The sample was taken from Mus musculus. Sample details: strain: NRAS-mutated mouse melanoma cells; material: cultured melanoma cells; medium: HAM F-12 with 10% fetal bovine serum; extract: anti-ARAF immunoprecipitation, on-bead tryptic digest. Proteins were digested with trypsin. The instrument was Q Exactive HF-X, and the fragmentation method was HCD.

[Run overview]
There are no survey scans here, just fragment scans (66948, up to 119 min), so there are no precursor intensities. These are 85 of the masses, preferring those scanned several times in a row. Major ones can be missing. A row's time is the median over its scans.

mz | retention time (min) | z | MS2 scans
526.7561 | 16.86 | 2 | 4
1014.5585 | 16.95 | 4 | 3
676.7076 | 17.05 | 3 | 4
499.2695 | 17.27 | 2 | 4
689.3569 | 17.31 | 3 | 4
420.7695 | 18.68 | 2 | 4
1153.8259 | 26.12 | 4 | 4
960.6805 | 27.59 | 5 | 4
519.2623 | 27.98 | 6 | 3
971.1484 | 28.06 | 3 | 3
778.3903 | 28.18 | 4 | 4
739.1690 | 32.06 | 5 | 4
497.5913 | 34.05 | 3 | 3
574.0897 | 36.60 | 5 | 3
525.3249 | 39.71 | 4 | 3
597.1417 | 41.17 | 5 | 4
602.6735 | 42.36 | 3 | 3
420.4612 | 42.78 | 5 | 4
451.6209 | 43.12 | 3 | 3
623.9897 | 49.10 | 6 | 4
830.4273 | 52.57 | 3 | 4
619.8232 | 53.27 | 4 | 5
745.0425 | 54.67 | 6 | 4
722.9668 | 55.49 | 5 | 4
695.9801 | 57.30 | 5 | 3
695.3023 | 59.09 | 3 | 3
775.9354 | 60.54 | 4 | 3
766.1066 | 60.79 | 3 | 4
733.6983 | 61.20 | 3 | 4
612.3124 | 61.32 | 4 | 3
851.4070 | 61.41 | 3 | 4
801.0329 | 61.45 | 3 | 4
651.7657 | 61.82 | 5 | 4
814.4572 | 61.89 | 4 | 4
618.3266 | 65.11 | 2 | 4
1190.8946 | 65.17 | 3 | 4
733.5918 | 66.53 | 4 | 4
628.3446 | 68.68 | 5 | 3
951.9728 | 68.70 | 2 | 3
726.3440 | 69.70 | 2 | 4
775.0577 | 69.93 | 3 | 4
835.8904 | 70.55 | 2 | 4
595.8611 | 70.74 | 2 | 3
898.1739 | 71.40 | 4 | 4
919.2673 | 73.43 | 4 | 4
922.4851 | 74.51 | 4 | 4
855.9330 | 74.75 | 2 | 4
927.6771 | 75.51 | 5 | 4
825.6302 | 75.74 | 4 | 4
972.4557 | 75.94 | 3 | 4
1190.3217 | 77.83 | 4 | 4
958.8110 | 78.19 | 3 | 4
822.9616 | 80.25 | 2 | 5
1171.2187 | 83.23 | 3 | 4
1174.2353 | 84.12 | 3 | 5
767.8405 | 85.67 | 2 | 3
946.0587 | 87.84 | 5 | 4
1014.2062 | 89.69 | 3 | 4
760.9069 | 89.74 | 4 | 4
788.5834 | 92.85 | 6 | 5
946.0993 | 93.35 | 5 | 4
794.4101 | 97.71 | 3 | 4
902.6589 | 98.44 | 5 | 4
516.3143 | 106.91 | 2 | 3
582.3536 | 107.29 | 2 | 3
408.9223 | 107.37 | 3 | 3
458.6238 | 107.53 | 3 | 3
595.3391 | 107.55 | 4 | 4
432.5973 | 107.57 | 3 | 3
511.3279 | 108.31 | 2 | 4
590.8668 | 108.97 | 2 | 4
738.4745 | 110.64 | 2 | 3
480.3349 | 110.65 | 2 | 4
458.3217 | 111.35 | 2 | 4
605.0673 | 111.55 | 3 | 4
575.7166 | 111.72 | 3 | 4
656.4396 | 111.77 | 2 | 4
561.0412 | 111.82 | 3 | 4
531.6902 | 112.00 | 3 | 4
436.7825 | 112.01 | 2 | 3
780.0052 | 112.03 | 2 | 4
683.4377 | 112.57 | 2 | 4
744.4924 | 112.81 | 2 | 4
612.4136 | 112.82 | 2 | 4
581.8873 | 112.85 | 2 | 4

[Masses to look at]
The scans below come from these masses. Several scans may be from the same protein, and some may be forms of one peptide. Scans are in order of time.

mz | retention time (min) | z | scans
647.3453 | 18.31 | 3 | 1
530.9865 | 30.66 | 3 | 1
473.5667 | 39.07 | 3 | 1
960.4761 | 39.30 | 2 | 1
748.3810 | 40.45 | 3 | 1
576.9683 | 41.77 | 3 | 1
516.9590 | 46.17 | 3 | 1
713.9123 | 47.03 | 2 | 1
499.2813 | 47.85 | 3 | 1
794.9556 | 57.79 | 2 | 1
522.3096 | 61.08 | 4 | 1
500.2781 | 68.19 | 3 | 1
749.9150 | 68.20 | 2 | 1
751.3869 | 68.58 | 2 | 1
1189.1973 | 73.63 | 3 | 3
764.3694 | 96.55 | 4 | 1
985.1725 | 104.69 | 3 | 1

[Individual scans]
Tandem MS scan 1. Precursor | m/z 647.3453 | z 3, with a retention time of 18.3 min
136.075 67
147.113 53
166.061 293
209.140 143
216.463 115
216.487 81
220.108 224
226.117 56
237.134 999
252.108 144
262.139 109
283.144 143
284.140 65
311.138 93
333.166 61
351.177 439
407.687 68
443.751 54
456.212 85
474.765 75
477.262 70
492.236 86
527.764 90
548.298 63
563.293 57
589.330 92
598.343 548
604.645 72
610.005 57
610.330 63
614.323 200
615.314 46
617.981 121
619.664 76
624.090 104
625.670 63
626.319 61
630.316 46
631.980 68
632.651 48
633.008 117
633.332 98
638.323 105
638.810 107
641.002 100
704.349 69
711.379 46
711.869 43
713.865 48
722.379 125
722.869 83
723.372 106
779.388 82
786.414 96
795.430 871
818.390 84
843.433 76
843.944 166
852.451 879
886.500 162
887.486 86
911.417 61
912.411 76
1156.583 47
Annotated peaks: 147.113 -> y1, 209.140 -> a2, 226.117 -> int. PAG, 237.134 -> b2, 252.108 -> int. HN, 262.139 -> y2, 333.166 -> b3-H2O, 351.177 -> b3, 443.751 -> y9 2+, 477.262 -> y4, 527.764 -> b10 2+, 548.298 -> y5, 614.323 -> y18 3+, 638.323 -> b13-H2O 2+, 638.810 -> b13-NH3 2+, 711.379 -> y14 2+, 723.372 -> b15-H2O 2+, 786.414 -> y16-H2O 2+, 795.430 -> y16 2+, 843.433 -> y17-H2O 2+, 843.944 -> y17-NH3 2+, 852.451 -> y17 2+, 886.500 -> y9
Proposed peptides:
1. VHNPAGNRHAPAAVASKDK (fairly confident)
Protein: a variant or close relative of Testin (Tes, P47226)

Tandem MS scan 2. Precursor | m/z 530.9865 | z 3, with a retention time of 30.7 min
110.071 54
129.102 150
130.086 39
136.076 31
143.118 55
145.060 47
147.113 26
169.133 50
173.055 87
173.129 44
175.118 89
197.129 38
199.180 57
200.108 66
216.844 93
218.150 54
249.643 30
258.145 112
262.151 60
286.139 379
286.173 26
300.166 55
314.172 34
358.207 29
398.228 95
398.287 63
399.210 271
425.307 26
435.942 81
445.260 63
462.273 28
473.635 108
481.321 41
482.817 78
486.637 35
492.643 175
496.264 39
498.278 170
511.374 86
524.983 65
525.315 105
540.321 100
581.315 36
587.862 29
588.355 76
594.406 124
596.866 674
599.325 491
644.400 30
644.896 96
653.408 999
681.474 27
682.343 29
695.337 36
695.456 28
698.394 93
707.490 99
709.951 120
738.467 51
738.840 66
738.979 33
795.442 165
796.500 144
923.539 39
Annotated peaks: 110.071 -> imm(H), 145.060 -> a2, 169.133 -> int. PV-CO, 173.055 -> b2, 175.118 -> y1, 197.129 -> int. PV, 200.108 -> y3 2+, 249.643 -> y4 2+, 258.145 -> a3, 262.151 -> y2, 286.139 -> b3, 300.166 -> y5 2+, 398.228 -> y7 2+, 398.287 -> int. IRK, 399.210 -> y3, 435.942 -> y11 3+, 462.273 -> y8 2+, 473.635 -> y12 3+, 481.321 -> int. RKPV, 492.643 -> y13 3+, 498.278 -> y4, 511.374 -> int. IIRK, 524.983 -> parent-H2O 3+, 525.315 -> parent-NH3 3+, 540.321 -> y9 2+, 581.315 -> y5-H2O, 587.862 -> b11-H2O 2+, 588.355 -> b11-NH3 2+, 599.325 -> y5, 644.400 -> y11-H2O 2+, 644.896 -> y11-NH3 2+, 653.408 -> y11 2+, 698.394 -> y6, 709.951 -> y12 2+, 738.467 -> y13 2+, 795.442 -> y7, 796.500 -> b7, 923.539 -> y8
Proposed peptides:
1. DGLIIRKPVTVHSR (confident)
Protein: Large ribosomal subunit protein eL19 (Rpl19, P84099)

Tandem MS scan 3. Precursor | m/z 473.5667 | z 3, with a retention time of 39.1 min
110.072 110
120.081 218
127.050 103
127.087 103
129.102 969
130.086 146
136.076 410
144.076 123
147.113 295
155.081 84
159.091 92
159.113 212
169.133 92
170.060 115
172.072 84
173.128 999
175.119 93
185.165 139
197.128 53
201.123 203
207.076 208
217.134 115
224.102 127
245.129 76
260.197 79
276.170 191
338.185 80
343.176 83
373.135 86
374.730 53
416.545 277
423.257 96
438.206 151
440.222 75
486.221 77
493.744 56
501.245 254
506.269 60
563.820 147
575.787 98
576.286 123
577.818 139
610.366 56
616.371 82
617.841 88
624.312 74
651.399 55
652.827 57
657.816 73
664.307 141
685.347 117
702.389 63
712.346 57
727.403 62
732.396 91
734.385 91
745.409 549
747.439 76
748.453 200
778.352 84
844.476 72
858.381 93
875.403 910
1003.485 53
Annotated peaks: 120.081 -> imm(F), 136.076 -> imm(Y), 144.076 -> a2, 172.072 -> b2, 338.185 -> y2, 416.545 -> y9 3+, 438.206 -> y6 2+, 493.744 -> y7-NH3 2+, 501.245 -> y3, 575.787 -> y8 2+, 576.286 -> y8 2+ isotope, 624.312 -> y9 2+, 652.827 -> y10 2+, 664.307 -> y4, 778.352 -> y5, 858.381 -> y6-NH3, 875.403 -> y6
Proposed peptides:
1. NGPFKPNYYRY (confident)
Protein: Putative adenosylhomocysteinase 3 (Ahcyl2, Q68FL4) (or a close relative)

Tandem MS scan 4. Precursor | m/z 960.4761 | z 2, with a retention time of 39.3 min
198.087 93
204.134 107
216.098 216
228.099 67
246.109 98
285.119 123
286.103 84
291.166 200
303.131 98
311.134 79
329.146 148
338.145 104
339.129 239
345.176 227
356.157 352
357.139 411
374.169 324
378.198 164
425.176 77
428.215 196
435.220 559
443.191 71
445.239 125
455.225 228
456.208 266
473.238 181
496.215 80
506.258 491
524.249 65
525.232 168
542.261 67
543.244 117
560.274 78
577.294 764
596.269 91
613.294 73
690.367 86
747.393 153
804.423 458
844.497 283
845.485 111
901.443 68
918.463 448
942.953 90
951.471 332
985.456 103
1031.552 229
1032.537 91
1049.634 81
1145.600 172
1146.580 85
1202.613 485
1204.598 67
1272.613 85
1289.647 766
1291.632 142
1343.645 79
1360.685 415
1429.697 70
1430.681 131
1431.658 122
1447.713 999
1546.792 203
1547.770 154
Annotated peaks: 198.087 -> b2-H2O, 204.134 -> y2, 216.098 -> b2, 228.099 -> int. SSA-H2O, 246.109 -> int. SSA, 285.119 -> b3-H2O, 286.103 -> b3-NH3, 291.166 -> y3, 303.131 -> b3, 345.176 -> int. SSAV, 356.157 -> b4-H2O, 357.139 -> b4-NH3, 374.169 -> b4, 378.198 -> y4, 435.220 -> y5, 445.239 -> a5, 455.225 -> b5-H2O, 456.208 -> b5-NH3, 473.238 -> b5, 506.258 -> y6, 542.261 -> b6-H2O, 543.244 -> b6-NH3, 560.274 -> b6, 577.294 -> y7, 613.294 -> b7-H2O, 747.393 -> y9, 804.423 -> y10, 901.443 -> y11-NH3, 918.463 -> y11, 951.471 -> parent-H2O 2+, 985.456 -> b11-NH3, 1031.552 -> y12, 1145.600 -> y13, 1202.613 -> y14, 1272.613 -> y15-NH3, 1289.647 -> y15, 1343.645 -> b15, 1360.685 -> y16, 1429.697 -> y17-H2O, 1430.681 -> y17-NH3, 1447.713 -> y17, 1546.792 -> y18
Proposed peptides:
1. QSSAVSASGNLNGGIAAGSSGK (confident)
Protein: Set1/Ash2 histone methyltransferase complex subunit ASH2 (Ash2l, Q91X20)

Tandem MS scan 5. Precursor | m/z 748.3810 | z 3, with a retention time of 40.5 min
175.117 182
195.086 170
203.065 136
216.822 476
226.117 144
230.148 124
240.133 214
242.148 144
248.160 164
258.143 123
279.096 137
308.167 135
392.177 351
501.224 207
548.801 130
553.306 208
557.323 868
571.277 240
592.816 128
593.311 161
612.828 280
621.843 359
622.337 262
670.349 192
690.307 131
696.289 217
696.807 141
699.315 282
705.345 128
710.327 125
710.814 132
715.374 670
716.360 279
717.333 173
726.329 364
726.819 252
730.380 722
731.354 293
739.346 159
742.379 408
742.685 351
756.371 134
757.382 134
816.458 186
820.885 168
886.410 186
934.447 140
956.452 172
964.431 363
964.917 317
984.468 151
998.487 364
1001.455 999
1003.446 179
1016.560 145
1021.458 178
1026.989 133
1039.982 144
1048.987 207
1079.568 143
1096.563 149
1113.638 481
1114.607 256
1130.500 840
Annotated peaks: 230.148 -> y2-H2O, 240.133 -> int. SLG-H2O, 248.160 -> y2, 258.143 -> int. SLG, 501.224 -> b9 2+, 548.801 -> y10-NH3 2+, 557.323 -> y10 2+, 571.277 -> b5, 612.828 -> y11-H2O 2+, 621.843 -> y11 2+, 670.349 -> b6, 742.379 -> parent-H2O 3+, 757.382 -> b7, 816.458 -> y7, 820.885 -> b15 2+, 886.410 -> b8, 934.447 -> b17 2+, 998.487 -> b18 2+, 1001.455 -> b9, 1113.638 -> y10, 1130.500 -> b10
Proposed peptides:
1. LERGDVSEDEPSLGRLNQTK (confident)
Protein: mRNA cap guanine-N(7) methyltransferase (Rnmt, Q9D0L8)

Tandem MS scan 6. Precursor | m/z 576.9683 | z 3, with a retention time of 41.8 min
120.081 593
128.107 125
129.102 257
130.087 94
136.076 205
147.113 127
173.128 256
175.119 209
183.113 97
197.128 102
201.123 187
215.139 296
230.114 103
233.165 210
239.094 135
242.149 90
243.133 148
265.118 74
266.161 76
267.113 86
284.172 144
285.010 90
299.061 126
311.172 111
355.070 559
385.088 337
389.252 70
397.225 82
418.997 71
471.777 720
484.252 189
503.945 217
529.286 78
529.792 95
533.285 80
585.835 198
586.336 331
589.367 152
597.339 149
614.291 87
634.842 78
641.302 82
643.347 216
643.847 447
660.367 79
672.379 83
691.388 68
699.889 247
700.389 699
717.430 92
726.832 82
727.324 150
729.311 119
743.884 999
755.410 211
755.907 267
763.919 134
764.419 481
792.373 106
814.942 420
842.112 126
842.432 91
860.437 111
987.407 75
Annotated peaks: 175.119 -> y1, 215.139 -> a2, 243.133 -> b2, 389.252 -> y3, 589.367 -> y5, 614.291 -> b13 2+, 700.389 -> y7-NH3, 717.430 -> y7, 743.884 -> y15 2+
Proposed peptides:
1. LEPGRGASDEGASLTLR (fairly confident)
Protein: Obscurin-like protein 1 (Obsl1, D3YYU8)

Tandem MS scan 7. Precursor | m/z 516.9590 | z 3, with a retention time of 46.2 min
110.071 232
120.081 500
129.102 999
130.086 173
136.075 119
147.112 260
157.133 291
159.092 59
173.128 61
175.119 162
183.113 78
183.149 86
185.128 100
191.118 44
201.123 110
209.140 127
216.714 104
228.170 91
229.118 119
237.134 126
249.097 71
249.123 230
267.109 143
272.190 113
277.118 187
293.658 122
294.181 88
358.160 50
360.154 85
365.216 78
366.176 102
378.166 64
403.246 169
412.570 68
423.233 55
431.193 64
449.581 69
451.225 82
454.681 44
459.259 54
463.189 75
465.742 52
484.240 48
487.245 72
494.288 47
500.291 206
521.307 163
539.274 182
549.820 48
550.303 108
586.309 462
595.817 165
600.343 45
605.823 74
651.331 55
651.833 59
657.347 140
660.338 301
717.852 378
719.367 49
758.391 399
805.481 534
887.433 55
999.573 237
Annotated peaks: 110.071 -> imm(H), 129.102 -> y1-H2O, 130.086 -> y1-NH3, 147.112 -> y1, 157.133 -> a2, 159.092 -> imm(W), 185.128 -> b2, 412.570 -> y10 3+, 423.233 -> a4, 451.225 -> b4, 465.742 -> b9-NH3 2+, 500.291 -> y8 2+, 549.820 -> y9 2+, 550.303 -> b5, 999.573 -> y8
Proposed peptides:
1. ALEHVPNSVRLWK (fairly confident)
Protein: Pre-mRNA-processing factor 6 (Prpf6, Q91YR7)
Probably mixed in: FETAPGAWR, charge 2, m/z 517.76; its peaks: 175.119 -> y1, 277.118 -> b2, 378.166 -> b3, 586.309 -> y5, 657.347 -> y6, 758.391 -> y7, 887.433 -> y8

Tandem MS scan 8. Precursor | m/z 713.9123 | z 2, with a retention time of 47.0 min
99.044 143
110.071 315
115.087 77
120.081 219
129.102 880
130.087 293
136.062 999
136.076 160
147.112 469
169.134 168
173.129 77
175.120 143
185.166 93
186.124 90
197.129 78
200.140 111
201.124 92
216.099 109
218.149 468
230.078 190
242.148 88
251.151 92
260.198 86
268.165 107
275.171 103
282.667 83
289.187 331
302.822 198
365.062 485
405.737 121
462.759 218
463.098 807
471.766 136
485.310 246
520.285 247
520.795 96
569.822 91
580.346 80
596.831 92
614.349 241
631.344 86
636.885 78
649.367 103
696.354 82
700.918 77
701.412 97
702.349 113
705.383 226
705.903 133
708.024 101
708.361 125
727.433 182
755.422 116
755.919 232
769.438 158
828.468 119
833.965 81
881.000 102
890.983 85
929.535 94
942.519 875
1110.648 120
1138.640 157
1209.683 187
Annotated peaks: 129.102 -> y1-H2O, 130.087 -> y1-NH3, 147.112 -> y1, 200.140 -> y2-H2O, 201.124 -> y2-NH3, 218.149 -> y2, 242.148 -> int. VAA, 268.165 -> int. PVA, 289.187 -> y3, 405.737 -> b7-H2O 2+, 462.759 -> b8-H2O 2+, 471.766 -> b8 2+, 485.310 -> y5, 520.285 -> b9 2+, 520.795 -> y10-NH3 2+, 569.822 -> b10 2+, 596.831 -> b11-NH3 2+, 614.349 -> b5, 727.433 -> b6, 828.468 -> b7, 942.519 -> b8, 1110.648 -> a10, 1138.640 -> b10, 1209.683 -> b11
Proposed peptides:
1. RNVMILTNPVAAK (confident)
Protein: Testin (Tes, P47226)

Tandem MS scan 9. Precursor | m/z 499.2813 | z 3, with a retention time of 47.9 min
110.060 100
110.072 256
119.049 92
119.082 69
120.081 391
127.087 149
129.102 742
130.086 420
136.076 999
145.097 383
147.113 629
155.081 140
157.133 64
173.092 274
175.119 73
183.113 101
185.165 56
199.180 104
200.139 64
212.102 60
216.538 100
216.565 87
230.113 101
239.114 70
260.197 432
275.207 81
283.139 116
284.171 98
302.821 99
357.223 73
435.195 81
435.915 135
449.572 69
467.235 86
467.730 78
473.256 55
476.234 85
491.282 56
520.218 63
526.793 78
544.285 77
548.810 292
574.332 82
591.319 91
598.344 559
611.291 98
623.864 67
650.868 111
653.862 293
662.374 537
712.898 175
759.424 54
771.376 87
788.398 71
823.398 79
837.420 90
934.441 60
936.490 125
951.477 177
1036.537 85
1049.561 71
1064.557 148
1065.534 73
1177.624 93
Annotated peaks: 120.081 -> imm(F), 129.102 -> y1-H2O, 130.086 -> y1-NH3, 136.076 -> imm(Y), 145.097 -> a2, 147.113 -> y1, 155.081 -> b2-H2O, 173.092 -> b2, 212.102 -> int. TQ-H2O, 230.113 -> int. TQ, 260.197 -> y2, 283.139 -> b3-H2O, 548.810 -> y8 2+, 598.344 -> y9 2+, 653.862 -> y10-NH3 2+, 662.374 -> y10 2+, 712.898 -> y11 2+
Proposed peptides:
1. ATQVFREQYILK (confident)
Protein: Nuclear pore complex protein Nup88 (Nup88, Q8CEC0)

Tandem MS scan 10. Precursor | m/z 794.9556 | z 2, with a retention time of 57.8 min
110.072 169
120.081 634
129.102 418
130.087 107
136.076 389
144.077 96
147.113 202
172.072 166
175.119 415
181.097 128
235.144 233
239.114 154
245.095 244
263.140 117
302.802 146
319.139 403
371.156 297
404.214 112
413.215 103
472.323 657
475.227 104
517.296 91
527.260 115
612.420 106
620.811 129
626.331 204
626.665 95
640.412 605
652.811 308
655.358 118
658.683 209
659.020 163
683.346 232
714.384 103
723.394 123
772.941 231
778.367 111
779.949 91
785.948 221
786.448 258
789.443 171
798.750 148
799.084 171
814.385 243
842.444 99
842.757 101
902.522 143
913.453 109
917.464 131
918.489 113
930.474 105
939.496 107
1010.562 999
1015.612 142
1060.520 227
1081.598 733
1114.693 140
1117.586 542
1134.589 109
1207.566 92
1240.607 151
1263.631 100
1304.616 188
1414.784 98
Annotated peaks: 175.119 -> y1, 472.323 -> y4, 475.227 -> b5, 785.948 -> parent-H2O 2+, 786.448 -> parent-NH3 2+, 789.443 -> y7, 902.522 -> y8, 1015.612 -> y9, 1114.693 -> y10, 1117.586 -> b11, 1414.784 -> b14
Proposed peptides:
1. SGSSRVLITTDLLAR (fairly confident)
Protein: Eukaryotic initiation factor 4A-I (Eif4a1, P60843) (or a close relative)

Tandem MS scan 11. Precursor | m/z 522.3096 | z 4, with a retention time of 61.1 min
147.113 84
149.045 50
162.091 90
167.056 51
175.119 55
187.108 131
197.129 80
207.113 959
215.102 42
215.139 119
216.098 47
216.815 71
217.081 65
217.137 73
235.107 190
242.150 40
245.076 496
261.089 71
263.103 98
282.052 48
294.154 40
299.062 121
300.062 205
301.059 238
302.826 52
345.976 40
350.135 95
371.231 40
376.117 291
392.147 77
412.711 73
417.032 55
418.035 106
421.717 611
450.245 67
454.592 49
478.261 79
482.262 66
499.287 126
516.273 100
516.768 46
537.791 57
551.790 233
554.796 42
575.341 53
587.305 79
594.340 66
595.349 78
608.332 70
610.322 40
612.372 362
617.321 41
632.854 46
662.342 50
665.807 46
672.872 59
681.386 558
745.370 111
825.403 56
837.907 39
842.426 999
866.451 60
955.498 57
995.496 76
Annotated peaks: 147.113 -> y1, 371.231 -> b3, 454.592 -> y12 3+, 482.262 -> b4-NH3, 499.287 -> b4, 575.341 -> y10 2+, 595.349 -> b5-NH3, 612.372 -> b5, 632.854 -> y11 2+, 672.872 -> y12-NH3 2+, 681.386 -> y12 2+
Proposed peptides:
1. KELQLIPDQLRHLGNAIK (fairly confident)
Protein: Nuclear pore complex protein Nup88 (Nup88, Q8CEC0)

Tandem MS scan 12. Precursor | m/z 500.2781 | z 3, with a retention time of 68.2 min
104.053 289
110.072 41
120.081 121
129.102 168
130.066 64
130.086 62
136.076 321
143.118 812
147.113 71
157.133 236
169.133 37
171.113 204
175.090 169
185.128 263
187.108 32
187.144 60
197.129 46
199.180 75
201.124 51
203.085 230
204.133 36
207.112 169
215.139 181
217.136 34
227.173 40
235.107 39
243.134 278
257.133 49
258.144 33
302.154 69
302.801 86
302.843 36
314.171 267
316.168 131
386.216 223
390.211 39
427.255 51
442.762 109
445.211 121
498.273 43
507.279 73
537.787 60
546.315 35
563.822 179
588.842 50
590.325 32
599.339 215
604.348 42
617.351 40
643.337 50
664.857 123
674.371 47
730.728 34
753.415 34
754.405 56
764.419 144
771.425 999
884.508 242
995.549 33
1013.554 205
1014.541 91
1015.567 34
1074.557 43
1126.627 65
Annotated peaks: 104.053 -> imm(M), 129.102 -> y1-H2O, 130.086 -> y1-NH3, 143.118 -> a2, 147.113 -> y1, 157.133 -> int. AL-CO, 171.113 -> b2, 175.090 -> int. MA-CO, 185.128 -> int. AL, 187.108 -> y2-NH3, 203.085 -> int. MA, 204.133 -> y2, 215.139 -> int. LE-CO, 243.134 -> int. LE, 302.154 -> b3, 314.171 -> int. ALE, 316.168 -> int. LMA, 386.216 -> y6 2+, 390.211 -> y3, 427.255 -> int. ALEL, 442.762 -> y7 2+, 445.211 -> int. MALE, 498.273 -> y8-H2O 2+, 507.279 -> y8 2+, 546.315 -> y4, 563.822 -> y9 2+, 599.339 -> y10 2+, 664.857 -> y11 2+, 674.371 -> y5, 754.405 -> y6-NH3, 771.425 -> y6, 884.508 -> y7, 995.549 -> y8-H2O, 1013.554 -> y8, 1126.627 -> y9
Proposed peptides:
1. GLMALELPQRWGK (confident)
Protein: Nuclear pore complex protein Nup88 (Nup88, Q8CEC0)

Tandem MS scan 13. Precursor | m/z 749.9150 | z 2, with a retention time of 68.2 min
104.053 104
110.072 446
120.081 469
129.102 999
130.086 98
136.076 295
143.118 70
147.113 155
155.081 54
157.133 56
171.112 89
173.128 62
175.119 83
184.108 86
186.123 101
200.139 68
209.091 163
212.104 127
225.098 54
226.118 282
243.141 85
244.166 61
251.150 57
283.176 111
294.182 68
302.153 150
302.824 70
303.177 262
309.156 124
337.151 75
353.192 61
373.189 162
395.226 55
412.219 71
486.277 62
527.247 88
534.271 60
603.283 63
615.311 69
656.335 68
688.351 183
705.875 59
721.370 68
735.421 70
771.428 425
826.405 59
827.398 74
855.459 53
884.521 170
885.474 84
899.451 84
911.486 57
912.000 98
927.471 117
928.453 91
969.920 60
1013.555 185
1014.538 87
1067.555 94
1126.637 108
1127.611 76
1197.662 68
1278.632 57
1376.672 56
Same neutral mass as scan 12, in a different charge state and at about the same time. Shared peaks include scan 12's b2, b3, y1, y6, y7, y8 and y9.
Annotated peaks: 104.053 -> imm(M), 129.102 -> y1-H2O, 130.086 -> y1-NH3, 143.118 -> a2, 147.113 -> y1, 171.112 -> b2, 186.123 -> y2-H2O, 302.153 -> b3, 373.189 -> b4, 486.277 -> b5, 615.311 -> b6, 771.428 -> y6, 884.521 -> y7, 1013.555 -> y8, 1126.637 -> y9, 1197.662 -> y10
Proposed peptides:
1. GLMALELPQRWGK (confident)
Protein: Nuclear pore complex protein Nup88 (Nup88, Q8CEC0)

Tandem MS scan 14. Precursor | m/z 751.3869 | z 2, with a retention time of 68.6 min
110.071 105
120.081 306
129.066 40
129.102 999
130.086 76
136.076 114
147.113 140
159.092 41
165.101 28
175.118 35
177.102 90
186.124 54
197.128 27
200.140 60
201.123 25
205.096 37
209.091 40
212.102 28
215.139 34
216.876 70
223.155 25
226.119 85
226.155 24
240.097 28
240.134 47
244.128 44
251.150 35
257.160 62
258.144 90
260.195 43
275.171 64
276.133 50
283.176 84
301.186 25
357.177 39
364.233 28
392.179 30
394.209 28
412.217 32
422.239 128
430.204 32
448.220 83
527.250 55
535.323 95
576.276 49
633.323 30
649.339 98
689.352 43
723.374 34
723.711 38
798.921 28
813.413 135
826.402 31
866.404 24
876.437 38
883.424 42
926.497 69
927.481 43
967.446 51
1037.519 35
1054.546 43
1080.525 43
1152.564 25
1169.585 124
Annotated peaks: 120.081 -> imm(F), 129.102 -> y1-H2O, 130.086 -> y1-NH3, 136.076 -> imm(Y), 147.113 -> y1, 177.102 -> a2, 205.096 -> b2, 244.128 -> int. KD, 257.160 -> y2-H2O, 258.144 -> y2-NH3, 275.171 -> y2, 276.133 -> int. FQ, 357.177 -> int. DQI, 392.179 -> int. IYD, 422.239 -> y3, 430.204 -> b4-H2O, 448.220 -> b4, 535.323 -> y4, 576.276 -> b5, 633.323 -> y5-NH3, 649.339 -> y10 2+, 689.352 -> b6, 813.413 -> y6, 926.497 -> y7, 967.446 -> b8, 1037.519 -> y8-NH3, 1054.546 -> y8, 1080.525 -> b9, 1152.564 -> y9-NH3, 1169.585 -> y9
Proposed peptides:
1. GFKDQIYDIFQK (confident)
Protein: Eukaryotic initiation factor 4A-I (Eif4a1, P60843)

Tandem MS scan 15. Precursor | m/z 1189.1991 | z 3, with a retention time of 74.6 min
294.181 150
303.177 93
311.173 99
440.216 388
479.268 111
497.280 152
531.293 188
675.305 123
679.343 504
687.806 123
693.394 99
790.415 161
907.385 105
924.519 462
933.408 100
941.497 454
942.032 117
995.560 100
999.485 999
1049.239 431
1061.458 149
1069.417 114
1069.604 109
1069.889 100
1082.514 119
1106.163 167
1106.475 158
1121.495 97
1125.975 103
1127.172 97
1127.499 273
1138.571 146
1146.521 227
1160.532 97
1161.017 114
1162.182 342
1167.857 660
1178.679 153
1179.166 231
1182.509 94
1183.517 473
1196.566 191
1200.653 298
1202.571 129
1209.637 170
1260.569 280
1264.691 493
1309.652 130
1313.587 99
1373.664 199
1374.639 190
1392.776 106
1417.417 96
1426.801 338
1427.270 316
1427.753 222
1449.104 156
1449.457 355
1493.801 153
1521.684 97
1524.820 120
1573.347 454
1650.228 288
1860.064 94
Annotated peaks: no ion series assigned
Proposed peptides: unknown

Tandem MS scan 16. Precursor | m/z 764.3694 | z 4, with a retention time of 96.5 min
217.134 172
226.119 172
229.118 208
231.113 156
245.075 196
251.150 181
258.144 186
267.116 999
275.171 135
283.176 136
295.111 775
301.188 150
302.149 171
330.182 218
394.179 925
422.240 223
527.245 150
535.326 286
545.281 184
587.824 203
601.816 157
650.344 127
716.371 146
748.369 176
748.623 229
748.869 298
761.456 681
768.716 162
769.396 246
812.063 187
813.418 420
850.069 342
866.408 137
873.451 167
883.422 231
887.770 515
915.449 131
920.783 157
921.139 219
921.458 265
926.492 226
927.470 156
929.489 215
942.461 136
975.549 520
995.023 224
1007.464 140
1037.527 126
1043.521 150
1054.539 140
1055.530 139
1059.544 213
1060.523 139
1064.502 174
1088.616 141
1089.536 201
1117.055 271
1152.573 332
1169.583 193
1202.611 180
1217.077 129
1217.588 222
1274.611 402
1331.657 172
Relative to scan 14, the neutral mass is about 1552.69 Da heavier. Shared peaks include that scan's y2, y3, y4, y6, y7, y8 and y9.
Annotated peaks: 229.118 -> int. LD, 231.113 -> b2-CH4SO, 245.075 -> int. DE, 258.144 -> y2-NH3, 267.116 -> a2, 275.171 -> y2, 295.111 -> b2, 330.182 -> b3-CH4SO, 394.179 -> b3, 422.240 -> y3, 535.326 -> y4, 650.344 -> y5, 748.369 -> parent-CH4SO 4+, 748.623 -> parent-CH4SO 4+ isotope, 748.869 -> parent-CH4SO 4+ 2nd isotope, 768.716 -> y19 3+, 813.418 -> y6, 850.069 -> y21 3+, 887.770 -> y22 3+, 920.783 -> y23 3+, 926.492 -> y7, 929.489 -> y15 2+, 995.023 -> y16 2+, 1037.527 -> y8-NH3, 1054.539 -> y8, 1059.544 -> y17 2+, 1117.055 -> y18 2+, 1152.573 -> y19 2+, 1169.583 -> y9, 1217.077 -> y20 2+, 1217.588 -> y20 2+ isotope, 1274.611 -> y21 2+
Proposed peptides:
1. M[+15.9949]FVLDEADEMLSRGFKDQIYDIFQK (confident)
Protein: Eukaryotic initiation factor 4A-I (Eif4a1, P60843)

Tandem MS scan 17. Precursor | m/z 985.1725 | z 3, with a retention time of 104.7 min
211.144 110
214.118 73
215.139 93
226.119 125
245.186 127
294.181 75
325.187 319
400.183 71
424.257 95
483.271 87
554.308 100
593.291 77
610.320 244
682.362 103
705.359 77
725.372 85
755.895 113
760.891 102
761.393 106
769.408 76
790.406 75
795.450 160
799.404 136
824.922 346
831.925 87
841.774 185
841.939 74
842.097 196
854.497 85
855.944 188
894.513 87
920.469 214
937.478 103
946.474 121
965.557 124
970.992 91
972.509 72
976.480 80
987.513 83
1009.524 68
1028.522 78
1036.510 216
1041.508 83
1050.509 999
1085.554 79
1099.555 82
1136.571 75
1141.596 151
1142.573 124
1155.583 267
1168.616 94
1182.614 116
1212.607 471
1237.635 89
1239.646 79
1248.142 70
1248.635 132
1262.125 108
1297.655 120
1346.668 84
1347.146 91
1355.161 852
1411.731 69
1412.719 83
Annotated peaks: 211.144 -> int. PL, 214.118 -> int. NV, 215.139 -> int. TL, 245.186 -> y2, 325.187 -> int. PLN, 400.183 -> int. NVAD, 424.257 -> int. PLNV, 610.320 -> int. PLNVAD, 705.359 -> b11 2+, 755.895 -> b12 2+, 790.406 -> b13-H2O 2+, 799.404 -> b13 2+, 854.497 -> y8, 855.944 -> b14 2+, 920.469 -> b15 2+, 976.480 -> b16-NH3 2+, 1041.508 -> b17-H2O 2+, 1050.509 -> b17 2+, 1155.583 -> b19 2+, 1212.607 -> b20 2+, 1262.125 -> b21 2+, 1297.655 -> b22 2+, 1346.668 -> b23-NH3 2+, 1355.161 -> b23 2+, 1411.731 -> b24 2+
Proposed peptides:
1. RTLRDIETFYNTSIEEMPLNVADLI (confident)
Protein: Eukaryotic initiation factor 4A-I (Eif4a1, P60843)

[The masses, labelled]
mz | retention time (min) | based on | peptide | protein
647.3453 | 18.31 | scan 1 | VHNPAGNRHAPAAVASKDK | a variant or close relative of Tes
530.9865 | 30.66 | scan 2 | DGLIIRKPVTVHSR | Rpl19
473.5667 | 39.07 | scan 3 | NGPFKPNYYRY | Ahcyl2 (or a close relative)
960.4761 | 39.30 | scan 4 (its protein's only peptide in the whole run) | QSSAVSASGNLNGGIAAGSSGK | Ash2l (rests on one peptide)
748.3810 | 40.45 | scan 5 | LERGDVSEDEPSLGRLNQTK | Rnmt
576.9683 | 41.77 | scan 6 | LEPGRGASDEGASLTLR | Obsl1
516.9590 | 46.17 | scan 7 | ALEHVPNSVRLWK | Prpf6
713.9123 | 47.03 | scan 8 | RNVMILTNPVAAK | Tes
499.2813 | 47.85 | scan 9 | ATQVFREQYILK | Nup88
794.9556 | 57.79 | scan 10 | SGSSRVLITTDLLAR | Eif4a1 (or a close relative)
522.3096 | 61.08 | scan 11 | KELQLIPDQLRHLGNAIK | Nup88
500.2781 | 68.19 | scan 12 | GLMALELPQRWGK | Nup88
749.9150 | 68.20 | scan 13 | GLMALELPQRWGK | Nup88
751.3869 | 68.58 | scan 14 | GFKDQIYDIFQK | Eif4a1
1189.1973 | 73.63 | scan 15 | not assigned | -
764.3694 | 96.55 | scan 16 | M[+15.9949]FVLDEADEMLSRGFKDQIYDIFQK | Eif4a1
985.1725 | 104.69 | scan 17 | RTLRDIETFYNTSIEEMPLNVADLI | Eif4a1

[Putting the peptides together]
- Scans 1 and 8: 2 peptides of Testin (Tes, P47226) or of its close relatives.
- Scans 9, 11, 12 and 13: 3 peptides of Nuclear pore complex protein Nup88 (Nup88, Q8CEC0). These scans cover residues 132-144, 574-585 and 675-692 of its 753 residues.
- Scans 10, 14, 16 and 17: 4 peptides of Eukaryotic initiation factor 4A-I (Eif4a1, P60843). These scans cover residues 178-202, 320-334 and 382-406 of its 406 residues. 1 of the peptides could also come from a close relative.